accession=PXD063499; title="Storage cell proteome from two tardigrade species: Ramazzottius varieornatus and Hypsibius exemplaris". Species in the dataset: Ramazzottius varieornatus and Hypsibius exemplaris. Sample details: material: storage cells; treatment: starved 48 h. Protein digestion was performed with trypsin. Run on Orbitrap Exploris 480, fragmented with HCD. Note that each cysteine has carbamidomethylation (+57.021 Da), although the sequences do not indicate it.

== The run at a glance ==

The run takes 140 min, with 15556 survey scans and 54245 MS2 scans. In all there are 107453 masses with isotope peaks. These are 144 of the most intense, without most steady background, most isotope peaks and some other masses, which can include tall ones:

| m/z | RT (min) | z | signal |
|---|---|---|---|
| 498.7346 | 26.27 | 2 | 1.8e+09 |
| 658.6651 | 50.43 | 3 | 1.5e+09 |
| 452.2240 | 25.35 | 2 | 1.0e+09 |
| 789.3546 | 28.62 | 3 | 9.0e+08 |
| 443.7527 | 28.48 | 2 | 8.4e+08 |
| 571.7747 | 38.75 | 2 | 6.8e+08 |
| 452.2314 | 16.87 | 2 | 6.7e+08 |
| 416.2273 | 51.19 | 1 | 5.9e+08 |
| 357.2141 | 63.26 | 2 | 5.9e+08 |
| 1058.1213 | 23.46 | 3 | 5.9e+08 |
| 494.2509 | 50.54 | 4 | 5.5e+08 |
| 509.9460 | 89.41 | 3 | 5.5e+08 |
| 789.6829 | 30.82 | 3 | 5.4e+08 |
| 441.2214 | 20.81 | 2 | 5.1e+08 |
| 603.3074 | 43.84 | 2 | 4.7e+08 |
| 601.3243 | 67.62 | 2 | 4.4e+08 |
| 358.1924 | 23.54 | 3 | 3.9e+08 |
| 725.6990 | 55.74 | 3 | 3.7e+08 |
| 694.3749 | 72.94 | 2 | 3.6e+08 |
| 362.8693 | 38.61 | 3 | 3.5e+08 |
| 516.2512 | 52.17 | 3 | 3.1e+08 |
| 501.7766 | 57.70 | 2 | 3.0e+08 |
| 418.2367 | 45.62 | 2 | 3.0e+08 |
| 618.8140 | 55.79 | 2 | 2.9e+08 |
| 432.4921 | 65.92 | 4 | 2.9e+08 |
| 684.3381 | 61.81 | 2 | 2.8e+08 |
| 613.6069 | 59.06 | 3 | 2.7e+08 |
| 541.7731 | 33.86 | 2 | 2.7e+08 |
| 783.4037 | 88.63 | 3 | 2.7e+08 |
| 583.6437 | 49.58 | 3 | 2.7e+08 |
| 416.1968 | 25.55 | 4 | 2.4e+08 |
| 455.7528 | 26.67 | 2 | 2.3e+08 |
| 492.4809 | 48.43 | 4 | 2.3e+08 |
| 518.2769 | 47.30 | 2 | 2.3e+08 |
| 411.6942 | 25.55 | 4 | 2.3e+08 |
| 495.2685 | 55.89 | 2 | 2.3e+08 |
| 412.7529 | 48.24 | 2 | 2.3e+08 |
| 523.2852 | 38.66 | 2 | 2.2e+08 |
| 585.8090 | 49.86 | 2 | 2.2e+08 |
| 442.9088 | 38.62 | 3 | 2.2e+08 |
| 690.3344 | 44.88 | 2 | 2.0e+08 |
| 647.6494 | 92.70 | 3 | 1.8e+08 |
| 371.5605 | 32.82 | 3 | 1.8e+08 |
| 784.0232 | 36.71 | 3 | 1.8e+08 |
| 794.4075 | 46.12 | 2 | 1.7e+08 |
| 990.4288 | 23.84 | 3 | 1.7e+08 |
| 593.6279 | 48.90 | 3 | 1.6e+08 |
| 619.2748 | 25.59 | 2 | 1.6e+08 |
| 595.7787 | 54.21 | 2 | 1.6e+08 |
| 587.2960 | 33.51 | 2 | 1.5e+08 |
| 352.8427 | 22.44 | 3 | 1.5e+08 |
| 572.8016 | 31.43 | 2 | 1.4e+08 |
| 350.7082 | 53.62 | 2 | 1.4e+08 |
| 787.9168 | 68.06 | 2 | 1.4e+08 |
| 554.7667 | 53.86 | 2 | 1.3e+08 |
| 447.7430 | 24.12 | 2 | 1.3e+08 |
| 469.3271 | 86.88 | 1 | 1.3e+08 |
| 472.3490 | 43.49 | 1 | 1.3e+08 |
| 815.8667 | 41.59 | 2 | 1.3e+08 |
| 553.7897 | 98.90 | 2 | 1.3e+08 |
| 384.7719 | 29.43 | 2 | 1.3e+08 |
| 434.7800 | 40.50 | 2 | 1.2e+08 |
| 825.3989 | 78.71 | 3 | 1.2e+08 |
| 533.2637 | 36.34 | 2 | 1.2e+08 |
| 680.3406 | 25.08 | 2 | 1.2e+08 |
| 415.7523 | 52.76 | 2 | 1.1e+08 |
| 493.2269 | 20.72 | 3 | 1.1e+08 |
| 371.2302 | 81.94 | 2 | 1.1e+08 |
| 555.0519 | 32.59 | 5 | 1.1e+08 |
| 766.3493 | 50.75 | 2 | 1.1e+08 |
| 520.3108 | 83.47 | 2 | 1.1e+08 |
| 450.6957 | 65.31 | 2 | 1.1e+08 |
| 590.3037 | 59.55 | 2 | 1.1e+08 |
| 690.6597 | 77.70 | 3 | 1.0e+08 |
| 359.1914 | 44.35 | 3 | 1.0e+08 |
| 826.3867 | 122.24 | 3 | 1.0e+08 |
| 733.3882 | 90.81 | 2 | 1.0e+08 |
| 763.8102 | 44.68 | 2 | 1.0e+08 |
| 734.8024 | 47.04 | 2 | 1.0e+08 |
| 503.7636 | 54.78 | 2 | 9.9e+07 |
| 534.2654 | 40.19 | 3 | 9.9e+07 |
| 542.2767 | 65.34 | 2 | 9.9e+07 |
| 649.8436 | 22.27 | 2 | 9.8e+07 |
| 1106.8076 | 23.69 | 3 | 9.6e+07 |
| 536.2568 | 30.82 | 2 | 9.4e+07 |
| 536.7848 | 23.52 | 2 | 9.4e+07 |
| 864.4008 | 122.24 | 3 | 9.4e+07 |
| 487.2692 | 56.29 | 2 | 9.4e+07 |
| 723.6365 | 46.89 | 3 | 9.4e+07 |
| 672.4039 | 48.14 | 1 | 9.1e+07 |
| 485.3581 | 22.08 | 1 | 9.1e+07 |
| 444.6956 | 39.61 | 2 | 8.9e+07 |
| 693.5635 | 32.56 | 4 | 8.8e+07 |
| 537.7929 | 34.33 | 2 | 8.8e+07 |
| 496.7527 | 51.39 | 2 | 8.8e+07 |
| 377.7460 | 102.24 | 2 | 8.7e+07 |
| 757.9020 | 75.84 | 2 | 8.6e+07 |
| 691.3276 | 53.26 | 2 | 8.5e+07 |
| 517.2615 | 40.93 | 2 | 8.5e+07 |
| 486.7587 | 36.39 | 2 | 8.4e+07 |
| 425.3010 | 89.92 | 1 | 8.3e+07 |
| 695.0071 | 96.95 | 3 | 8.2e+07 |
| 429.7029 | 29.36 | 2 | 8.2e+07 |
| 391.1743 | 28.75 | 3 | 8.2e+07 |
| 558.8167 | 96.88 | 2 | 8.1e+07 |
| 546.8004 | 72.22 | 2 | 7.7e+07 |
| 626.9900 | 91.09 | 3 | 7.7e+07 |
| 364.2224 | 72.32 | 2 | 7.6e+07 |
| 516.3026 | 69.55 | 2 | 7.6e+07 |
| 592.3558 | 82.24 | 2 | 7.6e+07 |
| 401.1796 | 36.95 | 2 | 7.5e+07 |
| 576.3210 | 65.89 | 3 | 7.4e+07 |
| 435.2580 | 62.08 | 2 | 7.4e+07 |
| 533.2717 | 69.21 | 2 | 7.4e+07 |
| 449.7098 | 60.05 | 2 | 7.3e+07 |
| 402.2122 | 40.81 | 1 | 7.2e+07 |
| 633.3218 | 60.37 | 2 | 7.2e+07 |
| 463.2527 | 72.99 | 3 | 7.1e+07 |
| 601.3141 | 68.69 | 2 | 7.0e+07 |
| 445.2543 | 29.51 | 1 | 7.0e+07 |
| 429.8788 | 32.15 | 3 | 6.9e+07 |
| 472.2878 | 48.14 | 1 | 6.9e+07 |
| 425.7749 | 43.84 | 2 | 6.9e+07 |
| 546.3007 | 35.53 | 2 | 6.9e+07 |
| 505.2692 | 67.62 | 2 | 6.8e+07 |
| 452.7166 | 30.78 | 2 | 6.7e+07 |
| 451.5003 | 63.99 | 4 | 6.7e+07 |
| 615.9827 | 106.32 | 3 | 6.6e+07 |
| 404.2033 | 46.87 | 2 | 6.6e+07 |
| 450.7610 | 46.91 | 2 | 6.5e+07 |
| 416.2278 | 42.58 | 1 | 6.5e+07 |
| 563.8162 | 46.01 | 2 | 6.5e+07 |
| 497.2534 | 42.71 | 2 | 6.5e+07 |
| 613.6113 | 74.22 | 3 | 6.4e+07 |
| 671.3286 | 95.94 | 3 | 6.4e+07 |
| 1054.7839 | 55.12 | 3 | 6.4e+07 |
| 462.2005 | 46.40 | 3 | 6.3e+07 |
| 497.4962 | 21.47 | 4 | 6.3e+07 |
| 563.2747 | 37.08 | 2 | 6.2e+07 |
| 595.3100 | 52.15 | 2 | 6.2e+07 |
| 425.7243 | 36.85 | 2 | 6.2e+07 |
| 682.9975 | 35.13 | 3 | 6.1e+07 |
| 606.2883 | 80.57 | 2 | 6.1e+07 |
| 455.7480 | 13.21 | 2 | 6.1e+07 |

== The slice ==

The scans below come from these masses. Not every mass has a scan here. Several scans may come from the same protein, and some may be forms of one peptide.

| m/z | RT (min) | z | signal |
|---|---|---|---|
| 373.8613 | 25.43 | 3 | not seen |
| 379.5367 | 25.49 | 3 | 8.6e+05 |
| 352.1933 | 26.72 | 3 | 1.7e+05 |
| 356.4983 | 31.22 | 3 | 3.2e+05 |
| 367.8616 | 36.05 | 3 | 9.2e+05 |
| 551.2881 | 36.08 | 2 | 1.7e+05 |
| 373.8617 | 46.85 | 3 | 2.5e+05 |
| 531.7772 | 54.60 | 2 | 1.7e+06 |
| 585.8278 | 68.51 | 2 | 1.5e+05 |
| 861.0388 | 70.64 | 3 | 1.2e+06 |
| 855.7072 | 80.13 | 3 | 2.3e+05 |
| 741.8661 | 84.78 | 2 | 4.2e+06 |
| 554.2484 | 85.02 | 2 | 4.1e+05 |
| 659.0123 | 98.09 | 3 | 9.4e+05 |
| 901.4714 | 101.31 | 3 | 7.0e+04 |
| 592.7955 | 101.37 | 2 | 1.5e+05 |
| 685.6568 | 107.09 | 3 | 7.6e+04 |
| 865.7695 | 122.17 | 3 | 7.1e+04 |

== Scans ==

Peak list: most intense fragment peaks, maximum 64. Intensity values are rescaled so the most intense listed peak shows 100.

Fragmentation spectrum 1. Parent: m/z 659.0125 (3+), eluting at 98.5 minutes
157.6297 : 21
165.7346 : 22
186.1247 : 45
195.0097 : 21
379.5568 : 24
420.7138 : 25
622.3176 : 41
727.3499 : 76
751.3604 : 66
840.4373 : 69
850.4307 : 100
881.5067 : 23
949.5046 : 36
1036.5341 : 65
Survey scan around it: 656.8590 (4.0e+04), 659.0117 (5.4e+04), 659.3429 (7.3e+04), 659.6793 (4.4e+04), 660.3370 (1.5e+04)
Top candidate: VQM[+15.9949]SPPALVSVVEVDNFK, probability 0.90
Source protein: P-type domain-containing protein (RvY_01015-1, A0A1D1UPJ7)
Annotation: 622.3176 y5, 727.3499 b7, 751.3604 y6, 840.4373 b8, 850.4307 y7, 949.5046 y8, 1036.5341 y9

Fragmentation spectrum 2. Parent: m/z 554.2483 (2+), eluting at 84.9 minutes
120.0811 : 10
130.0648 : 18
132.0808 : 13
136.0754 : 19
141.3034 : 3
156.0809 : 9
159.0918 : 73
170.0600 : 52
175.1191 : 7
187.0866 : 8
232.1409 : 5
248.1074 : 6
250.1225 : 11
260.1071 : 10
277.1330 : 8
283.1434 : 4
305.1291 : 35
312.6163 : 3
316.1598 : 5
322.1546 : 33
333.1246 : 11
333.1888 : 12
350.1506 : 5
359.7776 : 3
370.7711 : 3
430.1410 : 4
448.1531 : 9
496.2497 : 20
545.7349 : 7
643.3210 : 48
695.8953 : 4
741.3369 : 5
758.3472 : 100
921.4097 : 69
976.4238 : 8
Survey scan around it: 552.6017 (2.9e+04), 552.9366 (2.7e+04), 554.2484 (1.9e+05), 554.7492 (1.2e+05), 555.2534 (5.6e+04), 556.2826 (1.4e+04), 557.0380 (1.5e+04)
Top candidate: WYDFYTGR, probability 0.99
Source protein: P-type domain-containing protein (RvY_01015-1, A0A1D1UPJ7)
Annotation: 120.0811 imm. F, 136.0754 imm. Y, 159.0918 imm. W, 175.1191 y1, 232.1409 y2, 316.1598 y3-NH3, 322.1546 a2, 333.1888 y3, 350.1506 b2, 496.2497 y4, 545.7349 prec-NH3++, 643.3210 y5, 758.3472 y6, 921.4097 y7

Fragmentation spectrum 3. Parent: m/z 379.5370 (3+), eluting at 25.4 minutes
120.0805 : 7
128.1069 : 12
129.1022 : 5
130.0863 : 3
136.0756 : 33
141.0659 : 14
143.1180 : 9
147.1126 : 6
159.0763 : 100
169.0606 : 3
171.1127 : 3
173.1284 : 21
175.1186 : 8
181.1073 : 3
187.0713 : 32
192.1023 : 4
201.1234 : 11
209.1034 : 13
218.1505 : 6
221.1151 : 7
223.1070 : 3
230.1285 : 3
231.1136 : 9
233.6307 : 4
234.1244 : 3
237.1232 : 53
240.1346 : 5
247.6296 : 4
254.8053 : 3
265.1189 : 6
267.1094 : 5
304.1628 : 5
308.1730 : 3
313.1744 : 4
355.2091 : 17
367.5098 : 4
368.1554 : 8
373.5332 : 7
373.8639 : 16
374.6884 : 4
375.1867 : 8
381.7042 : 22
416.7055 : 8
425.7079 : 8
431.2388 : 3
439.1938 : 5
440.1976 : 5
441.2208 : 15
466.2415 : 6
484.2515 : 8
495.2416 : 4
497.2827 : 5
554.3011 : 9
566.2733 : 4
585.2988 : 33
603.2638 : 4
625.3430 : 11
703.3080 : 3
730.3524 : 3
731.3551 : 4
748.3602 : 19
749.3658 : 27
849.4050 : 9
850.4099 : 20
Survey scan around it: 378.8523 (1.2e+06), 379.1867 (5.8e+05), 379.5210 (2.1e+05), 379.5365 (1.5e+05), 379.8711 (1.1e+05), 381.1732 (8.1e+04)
Top candidate: QFVHALHER, probability 0.99
Source protein: P-type domain-containing protein (RvY_01015-1, A0A1D1UPJ7)
Annotation: 120.0805 imm. F, 175.1186 y1, 221.1151 y3++, 247.6296 b4-H2O++, 254.8053 y6+++, 304.1628 y2, 313.1744 y5++, 373.5332 prec-H2O+++, 373.8639 prec-NH3+++, 381.7042 y6++, 431.2388 y7++, 441.2208 y3, 554.3011 y4, 566.2733 b5-NH3, 625.3430 y5
Probably co-isolated: DAVTYTEHAK (3+), giving 147.1126 y1, 187.0713 b2, 218.1505 y2, 355.2091 y3, 484.2515 y4, 585.2988 y5, 748.3602 y6, 849.4050 y7

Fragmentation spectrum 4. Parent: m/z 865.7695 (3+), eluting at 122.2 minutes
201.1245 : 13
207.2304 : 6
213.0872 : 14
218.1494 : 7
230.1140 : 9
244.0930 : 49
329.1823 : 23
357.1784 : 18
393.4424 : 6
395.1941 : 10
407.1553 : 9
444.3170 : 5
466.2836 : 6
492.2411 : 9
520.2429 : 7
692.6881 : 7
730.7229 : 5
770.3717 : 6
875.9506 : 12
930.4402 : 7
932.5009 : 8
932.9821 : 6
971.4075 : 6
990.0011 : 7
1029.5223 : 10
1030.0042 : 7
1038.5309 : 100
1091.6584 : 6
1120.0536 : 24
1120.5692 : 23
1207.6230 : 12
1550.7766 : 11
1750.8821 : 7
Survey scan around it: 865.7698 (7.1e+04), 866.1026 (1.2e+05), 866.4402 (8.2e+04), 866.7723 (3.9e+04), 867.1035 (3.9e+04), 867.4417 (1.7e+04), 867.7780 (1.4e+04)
Top candidate: AGDIYPDISIEDVEAYERDILAK, probability 0.90
Source protein: Uncharacterized protein (RvY_04218-1, A0A1D1V0Y2)
Annotation: 201.1245 y2-NH3, 213.0872 PD internal, 218.1494 y2, 244.0930 b3, 329.1823 a4, 357.1784 b4, 444.3170 y4, 520.2429 b5, 875.9506 y15++, 932.5009 y16++, 990.0011 y17++, 1029.5223 y18-H2O++, 1030.0042 y18-NH3++, 1038.5309 y18++, 1120.0536 y19++, 1207.6230 y10, 1550.7766 y13, 1750.8821 y15

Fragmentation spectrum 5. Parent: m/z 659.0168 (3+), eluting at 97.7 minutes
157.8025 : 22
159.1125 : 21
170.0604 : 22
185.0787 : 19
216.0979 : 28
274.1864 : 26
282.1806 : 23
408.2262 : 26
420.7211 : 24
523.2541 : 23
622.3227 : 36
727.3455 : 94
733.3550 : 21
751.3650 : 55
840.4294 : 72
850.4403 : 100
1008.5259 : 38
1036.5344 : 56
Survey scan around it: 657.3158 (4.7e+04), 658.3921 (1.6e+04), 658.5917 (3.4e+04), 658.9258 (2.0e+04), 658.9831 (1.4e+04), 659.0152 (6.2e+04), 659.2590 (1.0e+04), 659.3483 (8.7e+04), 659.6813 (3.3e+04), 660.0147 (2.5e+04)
Same precursor as scan 1. Shared peaks include scan 1's b7, b8, y5, y6, y7 and y9.
Top candidate: VQM[+15.9949]SPPALVSVVEVDNFK, probability 0.90
Source protein: P-type domain-containing protein (RvY_01015-1, A0A1D1UPJ7)
Annotation: 282.1806 PAL internal, 408.2262 y3, 523.2541 y4, 622.3227 y5, 727.3455 b7, 733.3550 y6-H2O, 751.3650 y6, 840.4294 b8, 850.4403 y7, 1008.5259 b10-H2O, 1036.5344 y9

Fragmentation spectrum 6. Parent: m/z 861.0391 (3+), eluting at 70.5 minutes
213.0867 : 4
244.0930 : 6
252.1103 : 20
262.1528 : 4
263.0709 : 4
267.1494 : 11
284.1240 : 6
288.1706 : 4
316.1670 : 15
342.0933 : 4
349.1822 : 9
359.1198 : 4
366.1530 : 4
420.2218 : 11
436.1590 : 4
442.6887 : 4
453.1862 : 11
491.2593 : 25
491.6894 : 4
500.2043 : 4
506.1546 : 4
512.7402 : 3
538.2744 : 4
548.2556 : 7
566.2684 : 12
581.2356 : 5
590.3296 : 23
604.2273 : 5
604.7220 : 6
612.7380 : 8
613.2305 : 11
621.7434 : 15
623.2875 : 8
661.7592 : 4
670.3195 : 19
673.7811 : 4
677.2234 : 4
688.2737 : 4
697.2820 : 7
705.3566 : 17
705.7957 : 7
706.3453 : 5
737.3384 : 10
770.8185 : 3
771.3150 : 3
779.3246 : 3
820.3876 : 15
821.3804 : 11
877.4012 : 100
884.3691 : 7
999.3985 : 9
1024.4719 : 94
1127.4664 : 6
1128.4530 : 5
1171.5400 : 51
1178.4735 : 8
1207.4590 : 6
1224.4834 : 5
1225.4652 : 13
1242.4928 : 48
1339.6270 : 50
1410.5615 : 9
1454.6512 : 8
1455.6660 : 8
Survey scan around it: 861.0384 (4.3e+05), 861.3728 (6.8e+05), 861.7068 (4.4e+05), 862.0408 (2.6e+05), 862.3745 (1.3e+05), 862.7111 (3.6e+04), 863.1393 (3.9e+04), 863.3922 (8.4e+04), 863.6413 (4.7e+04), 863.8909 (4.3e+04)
Top candidate: NHNSLGNM[+15.9949]DQDPAFFGDDVAASSR, probability 0.99
Source protein: P-type domain-containing protein (RvY_01015-1, A0A1D1UPJ7)
Annotation: 213.0867 DP internal, 244.0930 DQ internal, 252.1103 b2, 262.1528 y2, 263.0709 M[+15.9949]D internal, 284.1240 DPA internal, 316.1670 PAF internal, 349.1822 y3, 359.1198 DQD internal, 366.1530 b3, 420.2218 y4, 436.1590 b4-NH3, 442.6887 b8++, 453.1862 b4, 491.2593 y5, 491.6894 b9-NH3++, 500.2043 b9++, 506.1546 M[+15.9949]DQD internal, 512.7402 y10++, 538.2744 a5, 548.2556 b5-H2O, 566.2684 b5, 590.3296 y6, 612.7380 b11-H2O++, 613.2305 b11-NH3++, 621.7434 b11++, 623.2875 b6, 661.7592 b12-NH3++, 670.3195 y13++, 697.2820 b13-NH3++, 705.3566 y7, 705.7957 b13++, 737.3384 b7, 770.8185 b14-NH3++, 771.3150 b14-NH3++ 13C, 779.3246 b14++, 820.3876 y8, 877.4012 y9, 884.3691 b8, 999.3985 b9, 1024.4719 y10, 1127.4664 b10, 1171.5400 y11, 1224.4834 b11-H2O, 1225.4652 b11-NH3, 1242.4928 b11, 1339.6270 y13, 1410.5615 b13, 1454.6512 y14, 1455.6660 y14 13C

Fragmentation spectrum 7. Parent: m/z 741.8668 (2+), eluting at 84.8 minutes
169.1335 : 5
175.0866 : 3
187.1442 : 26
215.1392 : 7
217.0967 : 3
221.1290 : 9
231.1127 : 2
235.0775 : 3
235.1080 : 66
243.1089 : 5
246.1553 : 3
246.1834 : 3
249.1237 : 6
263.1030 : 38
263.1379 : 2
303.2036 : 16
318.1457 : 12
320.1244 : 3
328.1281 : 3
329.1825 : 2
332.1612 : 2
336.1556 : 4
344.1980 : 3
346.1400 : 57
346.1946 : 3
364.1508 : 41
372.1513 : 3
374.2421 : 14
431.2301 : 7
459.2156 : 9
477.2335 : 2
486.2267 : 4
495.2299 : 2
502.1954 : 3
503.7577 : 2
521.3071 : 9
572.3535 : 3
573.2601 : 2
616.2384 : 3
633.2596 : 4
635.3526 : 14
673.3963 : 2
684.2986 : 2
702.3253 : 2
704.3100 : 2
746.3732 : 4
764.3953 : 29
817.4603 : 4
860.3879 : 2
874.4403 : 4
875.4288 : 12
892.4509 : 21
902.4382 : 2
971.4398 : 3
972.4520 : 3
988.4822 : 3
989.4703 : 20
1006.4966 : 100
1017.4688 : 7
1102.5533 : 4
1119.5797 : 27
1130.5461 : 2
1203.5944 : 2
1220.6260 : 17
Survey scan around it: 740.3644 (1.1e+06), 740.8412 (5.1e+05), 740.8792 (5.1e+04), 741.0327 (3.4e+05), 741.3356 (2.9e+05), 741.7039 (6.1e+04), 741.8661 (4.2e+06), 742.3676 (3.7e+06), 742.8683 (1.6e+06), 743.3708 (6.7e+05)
Top candidate: DFTINQENFAGVK, probability 0.99
Source protein: P-type domain-containing protein (RvY_01015-1, A0A1D1UPJ7)
Annotation: 187.1442 TI-CO internal, 215.1392 TI internal, 221.1290 FT-CO internal, 231.1127 FT-H2O internal, 235.1080 a2, 243.1089 NQ internal, 246.1834 y2, 249.1237 FT internal, 263.1030 b2, 303.2036 y3, 329.1825 TIN internal, 336.1556 a3, 346.1400 b3-H2O, 364.1508 b3, 372.1513 NQE internal, 374.2421 y4, 477.2335 b4, 503.7577 y9++, 521.3071 y5, 573.2601 b5-H2O, 635.3526 y6, 764.3953 y7, 874.4403 y8-H2O, 875.4288 y8-NH3, 892.4509 y8, 988.4822 y9-H2O, 989.4703 y9-NH3, 1006.4966 y9, 1102.5533 y10-NH3, 1119.5797 y10, 1203.5944 y11-NH3, 1220.6260 y11

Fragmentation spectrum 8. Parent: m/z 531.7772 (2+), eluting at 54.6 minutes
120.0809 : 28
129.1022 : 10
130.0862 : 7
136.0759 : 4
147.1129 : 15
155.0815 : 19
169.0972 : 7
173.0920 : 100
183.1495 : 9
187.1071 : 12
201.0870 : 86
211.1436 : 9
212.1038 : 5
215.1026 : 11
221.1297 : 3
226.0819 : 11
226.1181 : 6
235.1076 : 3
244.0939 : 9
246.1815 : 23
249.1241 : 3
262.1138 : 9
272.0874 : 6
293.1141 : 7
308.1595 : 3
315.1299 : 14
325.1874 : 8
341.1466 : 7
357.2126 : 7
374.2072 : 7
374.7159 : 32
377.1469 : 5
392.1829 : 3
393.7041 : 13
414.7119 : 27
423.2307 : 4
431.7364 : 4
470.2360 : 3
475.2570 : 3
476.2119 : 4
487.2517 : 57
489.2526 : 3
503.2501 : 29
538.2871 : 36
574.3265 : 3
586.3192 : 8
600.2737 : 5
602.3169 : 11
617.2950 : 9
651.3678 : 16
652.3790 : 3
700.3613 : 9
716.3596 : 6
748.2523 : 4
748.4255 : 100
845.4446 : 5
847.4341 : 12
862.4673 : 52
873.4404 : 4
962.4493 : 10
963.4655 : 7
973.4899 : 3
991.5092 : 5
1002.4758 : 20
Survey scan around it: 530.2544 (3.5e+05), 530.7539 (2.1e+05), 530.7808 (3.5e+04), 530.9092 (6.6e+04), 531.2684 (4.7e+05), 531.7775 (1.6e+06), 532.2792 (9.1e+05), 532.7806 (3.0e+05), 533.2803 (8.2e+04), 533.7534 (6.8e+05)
Top candidate: AENPLYEVK, probability 0.99
Source protein: P-type domain-containing protein (RvY_01015-1, A0A1D1UPJ7)
Annotation: 129.1022 y1-H2O, 130.0862 y1-NH3, 136.0759 imm. Y, 147.1129 y1, 173.0920 a2, 183.1495 PL-CO internal, 201.0870 b2, 211.1436 PL internal, 212.1038 NP internal, 226.0819 EN-H2O internal, 244.0939 EN internal, 246.1815 y2, 293.1141 YE internal, 315.1299 b3, 325.1874 NPL internal, 341.1466 ENP internal, 357.2126 y3-H2O, 374.2072 PLY internal, 374.7159 y6++, 392.1829 YEV internal, 431.7364 y7++, 487.2517 y8-H2O++, 503.2501 PLYE internal, 538.2871 y4, 602.3169 PLYEV internal, 651.3678 y5, 748.4255 y6, 845.4446 y7-NH3, 862.4673 y7, 973.4899 y8-H2O, 991.5092 y8
Probably co-isolated: VDFNVPQDK (2+), giving 215.1026 b2, 476.2119 b4, 586.3192 y5, 700.3613 y6, 847.4341 y7

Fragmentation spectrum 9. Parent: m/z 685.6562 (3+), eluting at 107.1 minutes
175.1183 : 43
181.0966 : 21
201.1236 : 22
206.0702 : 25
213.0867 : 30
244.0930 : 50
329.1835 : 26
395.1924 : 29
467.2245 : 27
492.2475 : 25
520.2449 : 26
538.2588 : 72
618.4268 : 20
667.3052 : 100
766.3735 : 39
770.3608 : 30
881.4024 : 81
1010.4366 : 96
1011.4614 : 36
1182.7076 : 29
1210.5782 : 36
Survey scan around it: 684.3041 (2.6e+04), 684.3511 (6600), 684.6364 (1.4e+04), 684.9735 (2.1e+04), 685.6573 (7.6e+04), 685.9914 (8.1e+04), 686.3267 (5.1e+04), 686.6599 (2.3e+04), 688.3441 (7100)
Against scan 4, the neutral mass is about 540.34 Da lighter. Recurring here: scan 4's b3 and b5. Moved by the same mass: that scan's y13 to 1010.4366 (y8 here).
Top candidate: AGDIYPDISIEDVEAYER, probability 0.99
Source protein: Uncharacterized protein (RvY_04218-1, A0A1D1V0Y2)
Annotation: 175.1183 y1, 201.1236 IS internal, 213.0867 PD internal, 244.0930 b3, 467.2245 y3, 492.2475 a5, 520.2449 b5, 538.2588 y4, 667.3052 y5, 766.3735 y6, 881.4024 y7, 1010.4366 y8, 1210.5782 y10

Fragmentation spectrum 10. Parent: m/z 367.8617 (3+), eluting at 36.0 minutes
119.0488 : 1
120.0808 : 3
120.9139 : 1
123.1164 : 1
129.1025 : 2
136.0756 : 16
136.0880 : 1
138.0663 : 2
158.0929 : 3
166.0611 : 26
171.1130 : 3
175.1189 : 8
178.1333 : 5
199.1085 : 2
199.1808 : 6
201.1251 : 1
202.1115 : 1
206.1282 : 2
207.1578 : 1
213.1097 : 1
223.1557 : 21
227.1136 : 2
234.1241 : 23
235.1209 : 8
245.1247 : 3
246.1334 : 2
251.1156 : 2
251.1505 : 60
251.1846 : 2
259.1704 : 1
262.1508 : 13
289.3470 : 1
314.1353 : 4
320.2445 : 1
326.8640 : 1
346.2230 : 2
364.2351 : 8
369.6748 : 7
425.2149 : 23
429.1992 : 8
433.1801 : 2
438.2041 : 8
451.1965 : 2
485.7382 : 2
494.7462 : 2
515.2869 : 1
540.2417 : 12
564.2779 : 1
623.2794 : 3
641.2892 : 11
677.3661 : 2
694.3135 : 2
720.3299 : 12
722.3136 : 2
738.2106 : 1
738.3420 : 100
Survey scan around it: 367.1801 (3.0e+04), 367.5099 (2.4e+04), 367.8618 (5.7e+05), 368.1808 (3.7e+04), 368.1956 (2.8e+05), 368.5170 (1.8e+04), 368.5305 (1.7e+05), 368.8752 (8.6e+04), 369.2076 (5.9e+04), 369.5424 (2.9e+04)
Top candidate: LLHPTDYSR, probability 0.99
Source protein: P-type domain-containing protein (RvY_01015-1, A0A1D1UPJ7)
Annotation: 136.0756 imm. Y, 158.0929 y1-NH3, 171.1130 PT-CO internal, 175.1189 y1, 199.1085 PT internal, 199.1808 a2, 213.1097 y3++, 223.1557 LH-CO internal, 235.1209 HP internal, 245.1247 y2-NH3, 251.1505 LH internal, 262.1508 y2, 314.1353 PTD internal, 346.2230 b3-H2O, 364.2351 b3, 369.6748 y6++, 425.2149 y3, 429.1992 y7-H2O++, 438.2041 y7++, 451.1965 HPTD internal, 485.7382 y8-H2O++, 494.7462 y8++, 540.2417 y4, 623.2794 y5-H2O, 641.2892 y5, 677.3661 b6, 720.3299 y6-H2O, 738.3420 y6

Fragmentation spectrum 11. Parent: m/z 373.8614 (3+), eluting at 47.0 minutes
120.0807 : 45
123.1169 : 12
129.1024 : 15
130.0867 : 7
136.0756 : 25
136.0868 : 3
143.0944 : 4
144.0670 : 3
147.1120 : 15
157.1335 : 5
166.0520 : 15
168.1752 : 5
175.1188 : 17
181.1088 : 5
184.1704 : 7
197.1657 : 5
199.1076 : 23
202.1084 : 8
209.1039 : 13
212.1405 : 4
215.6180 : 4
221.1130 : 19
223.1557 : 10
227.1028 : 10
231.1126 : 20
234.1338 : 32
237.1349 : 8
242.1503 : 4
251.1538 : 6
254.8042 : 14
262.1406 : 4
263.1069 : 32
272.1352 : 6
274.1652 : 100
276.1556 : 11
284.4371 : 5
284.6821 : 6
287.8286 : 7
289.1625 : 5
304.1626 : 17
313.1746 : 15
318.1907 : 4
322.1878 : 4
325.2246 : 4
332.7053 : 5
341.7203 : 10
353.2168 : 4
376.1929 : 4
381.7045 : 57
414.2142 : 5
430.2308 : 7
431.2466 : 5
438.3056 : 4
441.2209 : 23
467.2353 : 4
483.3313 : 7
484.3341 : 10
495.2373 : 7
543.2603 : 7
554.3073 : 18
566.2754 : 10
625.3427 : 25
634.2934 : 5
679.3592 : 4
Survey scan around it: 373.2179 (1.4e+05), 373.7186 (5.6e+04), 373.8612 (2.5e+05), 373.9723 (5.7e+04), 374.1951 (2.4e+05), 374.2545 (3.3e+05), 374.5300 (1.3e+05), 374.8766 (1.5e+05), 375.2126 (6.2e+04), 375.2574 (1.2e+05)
Compared with scan 3, this peptide measures about 17.03 Da lighter. Shared peaks include scan 3's y2, y3, y3++, y4, y5, y5++, y6++ and y6+++.
Top candidate: [-17.0265]-QFVHALHER, probability 0.99
Source protein: P-type domain-containing protein (RvY_01015-1, A0A1D1UPJ7)
Annotation: 120.0807 imm. F, 175.1188 y1, 221.1130 y3++, 231.1126 a2, 254.8042 y6+++, 287.8286 y7+++, 304.1626 y2, 313.1746 y5++, 322.1878 HAL internal, 381.7045 y6++, 441.2209 y3, 495.2373 b4, 554.3073 y4, 566.2754 b5, 625.3427 y5, 679.3592 b6

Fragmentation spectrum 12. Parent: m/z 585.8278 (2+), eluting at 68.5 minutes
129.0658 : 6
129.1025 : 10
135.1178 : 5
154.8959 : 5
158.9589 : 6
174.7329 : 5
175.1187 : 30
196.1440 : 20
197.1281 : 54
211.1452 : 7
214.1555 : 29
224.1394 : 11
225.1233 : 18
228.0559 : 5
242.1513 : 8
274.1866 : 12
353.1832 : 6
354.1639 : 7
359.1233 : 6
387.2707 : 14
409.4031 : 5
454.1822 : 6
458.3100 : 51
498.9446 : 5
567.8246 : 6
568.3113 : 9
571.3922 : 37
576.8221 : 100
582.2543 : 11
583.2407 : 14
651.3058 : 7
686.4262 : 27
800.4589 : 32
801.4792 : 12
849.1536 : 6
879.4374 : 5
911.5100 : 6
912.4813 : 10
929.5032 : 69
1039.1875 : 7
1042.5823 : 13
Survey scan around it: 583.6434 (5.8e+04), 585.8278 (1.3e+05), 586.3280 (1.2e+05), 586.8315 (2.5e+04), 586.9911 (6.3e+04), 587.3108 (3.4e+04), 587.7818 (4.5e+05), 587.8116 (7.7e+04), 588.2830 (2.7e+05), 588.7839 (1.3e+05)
Top candidate: QLENDIALVR, probability 0.99
Source protein: 2-oxoglutarate dehydrogenase complex component E1 (RvY_08758-1, A0A1D1VBM6)
Annotation: 175.1187 y1, 214.1555 a2, 224.1394 b2-H2O, 225.1233 b2-NH3, 242.1513 b2, 274.1866 y2, 353.1832 b3-H2O, 354.1639 b3-NH3, 387.2707 y3, 458.3100 y4, 571.3922 y5, 576.8221 prec-H2O++, 582.2543 b5-H2O, 583.2407 b5-NH3, 686.4262 y6, 800.4589 y7, 912.4813 y8-NH3, 929.5032 y8, 1042.5823 y9

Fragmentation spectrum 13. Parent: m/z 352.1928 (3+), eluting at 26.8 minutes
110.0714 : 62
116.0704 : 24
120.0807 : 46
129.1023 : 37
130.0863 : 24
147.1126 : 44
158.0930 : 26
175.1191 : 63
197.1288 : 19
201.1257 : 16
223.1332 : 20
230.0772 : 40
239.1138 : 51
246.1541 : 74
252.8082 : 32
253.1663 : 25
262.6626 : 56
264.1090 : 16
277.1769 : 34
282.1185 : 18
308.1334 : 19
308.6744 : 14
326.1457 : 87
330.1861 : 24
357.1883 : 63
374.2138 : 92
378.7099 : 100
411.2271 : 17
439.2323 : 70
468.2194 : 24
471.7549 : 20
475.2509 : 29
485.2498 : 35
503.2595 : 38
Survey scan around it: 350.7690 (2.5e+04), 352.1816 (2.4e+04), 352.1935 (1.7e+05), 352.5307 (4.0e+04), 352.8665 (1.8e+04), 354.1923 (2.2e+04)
Top candidate: STHLLEQAR, probability 0.95
Source protein: 2-oxoglutarate dehydrogenase complex component E1 (RvY_08758-1, A0A1D1VBM6)
Annotation: 110.0714 imm. H, 158.0930 y1-NH3, 175.1191 y1, 239.1138 TH internal, 246.1541 y2, 308.1334 b3-H2O, 308.6744 y5++, 326.1457 b3, 357.1883 y3-NH3, 374.2138 y3, 439.2323 b4, 485.2498 y4-H2O, 503.2595 y4

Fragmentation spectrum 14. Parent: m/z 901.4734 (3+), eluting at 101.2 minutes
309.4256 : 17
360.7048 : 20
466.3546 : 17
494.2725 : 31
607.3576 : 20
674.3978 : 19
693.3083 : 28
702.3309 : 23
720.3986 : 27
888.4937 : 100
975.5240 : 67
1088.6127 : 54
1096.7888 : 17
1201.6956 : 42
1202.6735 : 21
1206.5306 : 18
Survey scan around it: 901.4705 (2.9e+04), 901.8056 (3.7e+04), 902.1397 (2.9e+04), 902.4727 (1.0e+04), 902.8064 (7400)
Top candidate: SHGVLLFNSNAM[+15.9949]DVILSPAPAITYR, probability 0.90
Source protein: P-type domain-containing protein (RvY_01015-1, A0A1D1UPJ7)
Annotation: 360.7048 y6++, 494.2725 b5, 607.3576 b6, 693.3083 b13-NH3++, 720.3986 y6, 888.4937 y8, 975.5240 y9, 1088.6127 y10, 1201.6956 y11

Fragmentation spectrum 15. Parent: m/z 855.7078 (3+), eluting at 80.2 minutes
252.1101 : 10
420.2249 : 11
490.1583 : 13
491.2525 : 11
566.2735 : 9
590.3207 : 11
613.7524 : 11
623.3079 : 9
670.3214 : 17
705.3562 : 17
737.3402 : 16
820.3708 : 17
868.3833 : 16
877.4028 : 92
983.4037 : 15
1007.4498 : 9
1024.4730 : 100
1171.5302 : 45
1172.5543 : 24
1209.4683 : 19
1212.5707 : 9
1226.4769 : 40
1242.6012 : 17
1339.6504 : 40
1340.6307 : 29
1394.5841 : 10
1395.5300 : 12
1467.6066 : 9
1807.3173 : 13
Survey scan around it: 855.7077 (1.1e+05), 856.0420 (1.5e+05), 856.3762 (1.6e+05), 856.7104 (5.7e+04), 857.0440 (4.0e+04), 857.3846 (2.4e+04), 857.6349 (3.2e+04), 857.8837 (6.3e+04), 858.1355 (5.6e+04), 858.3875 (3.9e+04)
Compared with scan 6, this peptide measures about 15.99 Da lighter. The peaks in common include that scan's y6, y7, y8, y9, y10, y11, y13 and y13++. Shifted by that mass, divided by the ion's charge: scan 6's b8 to 868.3833, b9 to 983.4037, b11 to 1226.4769, b11++ to 613.7524, b13 to 1394.5841.
Top candidate: NHNSLGNMDQDPAFFGDDVAASSR, probability 0.99
Source protein: P-type domain-containing protein (RvY_01015-1, A0A1D1UPJ7)
Annotation: 252.1101 b2, 420.2249 y4, 491.2525 y5, 566.2735 b5, 590.3207 y6, 613.7524 b11++, 670.3214 y13++, 705.3562 y7, 737.3402 b7, 820.3708 y8, 868.3833 b8, 877.4028 y9, 983.4037 b9, 1007.4498 y10-NH3, 1024.4730 y10, 1171.5302 y11, 1209.4683 b11-NH3, 1226.4769 b11, 1339.6504 y13, 1394.5841 b13

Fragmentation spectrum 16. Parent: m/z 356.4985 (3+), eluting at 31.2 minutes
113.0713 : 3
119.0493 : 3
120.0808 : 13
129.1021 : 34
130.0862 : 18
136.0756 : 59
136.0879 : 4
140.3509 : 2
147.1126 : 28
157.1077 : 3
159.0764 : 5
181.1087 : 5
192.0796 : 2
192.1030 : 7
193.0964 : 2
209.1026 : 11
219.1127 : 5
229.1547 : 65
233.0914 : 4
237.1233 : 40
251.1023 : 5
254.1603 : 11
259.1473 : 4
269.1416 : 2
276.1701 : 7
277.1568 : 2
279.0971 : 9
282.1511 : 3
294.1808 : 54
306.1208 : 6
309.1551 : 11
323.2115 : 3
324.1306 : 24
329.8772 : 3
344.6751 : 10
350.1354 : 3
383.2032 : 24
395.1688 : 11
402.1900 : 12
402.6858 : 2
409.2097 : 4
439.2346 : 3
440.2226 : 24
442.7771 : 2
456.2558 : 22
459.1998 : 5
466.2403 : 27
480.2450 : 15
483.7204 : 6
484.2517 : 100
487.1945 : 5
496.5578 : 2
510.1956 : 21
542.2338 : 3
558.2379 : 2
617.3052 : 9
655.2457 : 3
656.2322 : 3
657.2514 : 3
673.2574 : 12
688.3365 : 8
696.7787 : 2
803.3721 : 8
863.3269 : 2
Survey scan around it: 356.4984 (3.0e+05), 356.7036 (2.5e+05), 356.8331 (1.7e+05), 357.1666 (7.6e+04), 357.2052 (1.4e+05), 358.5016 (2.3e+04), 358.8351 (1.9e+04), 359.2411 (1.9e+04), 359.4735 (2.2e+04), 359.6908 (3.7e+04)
Top candidate: TYDAHADFK, probability 0.99
Source protein: Uncharacterized protein (RvY_04218-1, A0A1D1V0Y2)
Annotation: 120.0808 imm. F, 129.1021 y1-H2O, 130.0862 y1-NH3, 136.0756 imm. Y, 147.1126 y1, 237.1233 a2, 276.1701 y2-H2O, 277.1568 y2-NH3, 294.1808 y2, 309.1551 y5++, 324.1306 DAH internal, 344.6751 y6++, 350.1354 YDA internal, 395.1688 DAHA internal, 402.1900 y7++, 409.2097 y3, 480.2450 y4, 483.7204 y8++, 487.1945 YDAH internal, 617.3052 y5, 688.3365 y6, 803.3721 y7

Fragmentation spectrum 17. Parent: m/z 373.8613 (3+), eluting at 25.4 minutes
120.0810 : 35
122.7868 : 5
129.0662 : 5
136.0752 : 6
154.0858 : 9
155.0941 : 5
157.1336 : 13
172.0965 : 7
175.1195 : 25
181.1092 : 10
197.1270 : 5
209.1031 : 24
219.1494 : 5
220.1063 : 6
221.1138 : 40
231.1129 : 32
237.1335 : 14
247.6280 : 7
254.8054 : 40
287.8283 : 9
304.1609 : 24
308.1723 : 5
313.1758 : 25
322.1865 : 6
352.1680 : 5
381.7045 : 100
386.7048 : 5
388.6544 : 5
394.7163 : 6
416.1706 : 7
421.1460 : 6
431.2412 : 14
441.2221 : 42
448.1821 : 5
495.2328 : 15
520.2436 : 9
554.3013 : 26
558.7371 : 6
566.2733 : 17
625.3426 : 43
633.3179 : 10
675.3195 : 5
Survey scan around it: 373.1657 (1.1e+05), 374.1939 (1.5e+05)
Same precursor as scan 11, but 22 min earlier. Shared peaks include scan 11's y3, y3++, y4, y5, y5++, y6++, y6+++ and y7+++.
Top candidate: [-17.0265]-QFVHALHER, probability 0.99
Source protein: P-type domain-containing protein (RvY_01015-1, A0A1D1UPJ7)
Annotation: 120.0810 imm. F, 175.1195 y1, 181.1092 HA-CO internal, 209.1031 HA internal, 221.1138 y3++, 231.1129 a2, 237.1335 VH internal, 254.8054 y6+++, 287.8283 y7+++, 304.1609 y2, 308.1723 VHA internal, 313.1758 y5++, 322.1865 HAL internal, 381.7045 y6++, 431.2412 y7++, 441.2221 y3, 495.2328 b4, 554.3013 y4, 566.2733 b5, 625.3426 y5

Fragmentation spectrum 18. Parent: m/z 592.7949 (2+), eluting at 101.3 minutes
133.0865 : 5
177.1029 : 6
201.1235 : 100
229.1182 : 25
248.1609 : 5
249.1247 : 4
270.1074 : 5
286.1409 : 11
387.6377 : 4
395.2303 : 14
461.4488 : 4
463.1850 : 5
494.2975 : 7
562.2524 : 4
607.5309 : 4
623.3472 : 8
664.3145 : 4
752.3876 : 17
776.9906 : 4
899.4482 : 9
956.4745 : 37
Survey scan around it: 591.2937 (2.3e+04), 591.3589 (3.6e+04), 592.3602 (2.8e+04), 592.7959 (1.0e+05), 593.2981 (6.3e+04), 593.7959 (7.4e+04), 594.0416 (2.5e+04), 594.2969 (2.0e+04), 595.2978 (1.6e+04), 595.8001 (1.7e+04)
Top candidate: DLGFEEVFTK, probability 0.99
Source protein: PDZ domain-containing protein (RvY_17890-1, A0A1D1W3S6)
Annotation: 201.1235 a2, 229.1182 b2, 248.1609 y2, 249.1247 FT internal, 286.1409 b3, 395.2303 y3, 463.1850 GFEE internal, 494.2975 y4, 562.2524 b5, 623.3472 y5, 752.3876 y6, 899.4482 y7, 956.4745 y8

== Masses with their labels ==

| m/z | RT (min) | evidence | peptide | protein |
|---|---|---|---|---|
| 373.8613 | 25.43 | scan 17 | [-17.0265]-QFVHALHER | P-type domain-containing protein (A0A1D1UPJ7) |
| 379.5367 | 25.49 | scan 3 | QFVHALHER | P-type domain-containing protein (A0A1D1UPJ7) |
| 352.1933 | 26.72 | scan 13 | STHLLEQAR | 2-oxoglutarate dehydrogenase complex component E1 (A0A1D1VBM6) |
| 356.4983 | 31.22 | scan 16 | TYDAHADFK | Uncharacterized protein (A0A1D1V0Y2) |
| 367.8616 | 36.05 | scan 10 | LLHPTDYSR | P-type domain-containing protein (A0A1D1UPJ7) |
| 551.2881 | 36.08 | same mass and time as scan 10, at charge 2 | LLHPTDYSR | P-type domain-containing protein (A0A1D1UPJ7) |
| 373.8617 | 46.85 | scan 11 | [-17.0265]-QFVHALHER | P-type domain-containing protein (A0A1D1UPJ7) |
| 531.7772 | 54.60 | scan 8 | AENPLYEVK | P-type domain-containing protein (A0A1D1UPJ7) |
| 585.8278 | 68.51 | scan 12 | QLENDIALVR | 2-oxoglutarate dehydrogenase complex component E1 (A0A1D1VBM6) |
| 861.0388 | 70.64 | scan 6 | NHNSLGNM[+15.9949]DQDPAFFGDDVAASSR | P-type domain-containing protein (A0A1D1UPJ7) |
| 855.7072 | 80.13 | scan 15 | NHNSLGNMDQDPAFFGDDVAASSR | P-type domain-containing protein (A0A1D1UPJ7) |
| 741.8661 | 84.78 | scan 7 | DFTINQENFAGVK | P-type domain-containing protein (A0A1D1UPJ7) |
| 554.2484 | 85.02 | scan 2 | WYDFYTGR | P-type domain-containing protein (A0A1D1UPJ7) |
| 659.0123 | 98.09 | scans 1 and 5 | VQM[+15.9949]SPPALVSVVEVDNFK | P-type domain-containing protein (A0A1D1UPJ7) |
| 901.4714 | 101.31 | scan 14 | SHGVLLFNSNAM[+15.9949]DVILSPAPAITYR | P-type domain-containing protein (A0A1D1UPJ7) |
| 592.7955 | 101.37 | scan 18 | DLGFEEVFTK | PDZ domain-containing protein (A0A1D1W3S6) |
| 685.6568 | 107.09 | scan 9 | AGDIYPDISIEDVEAYER | Uncharacterized protein (A0A1D1V0Y2) |
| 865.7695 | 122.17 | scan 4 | AGDIYPDISIEDVEAYERDILAK | Uncharacterized protein (A0A1D1V0Y2) |

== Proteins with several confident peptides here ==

- Scans 1, 2, 3, 5, 6, 7, 8, 10, 11, 14, 15 and 17: 8 peptides of P-type domain-containing protein (RvY_01015-1, A0A1D1UPJ7). These scans cover residues 223-231, 286-294, 326-350, 432-453, 695-718, 794-801 and 885-902 of its 958 residues.
- Scans 4, 9 and 16: 3 peptides of Uncharacterized protein (RvY_04218-1, A0A1D1V0Y2). These scans cover residues 77-85 and 90-112 of its 119 residues.
- Scans 12 and 13: 2 peptides of 2-oxoglutarate dehydrogenase complex component E1 (RvY_08758-1, A0A1D1VBM6). These scans cover residues 901-910 and 985-993 of its 1022 residues.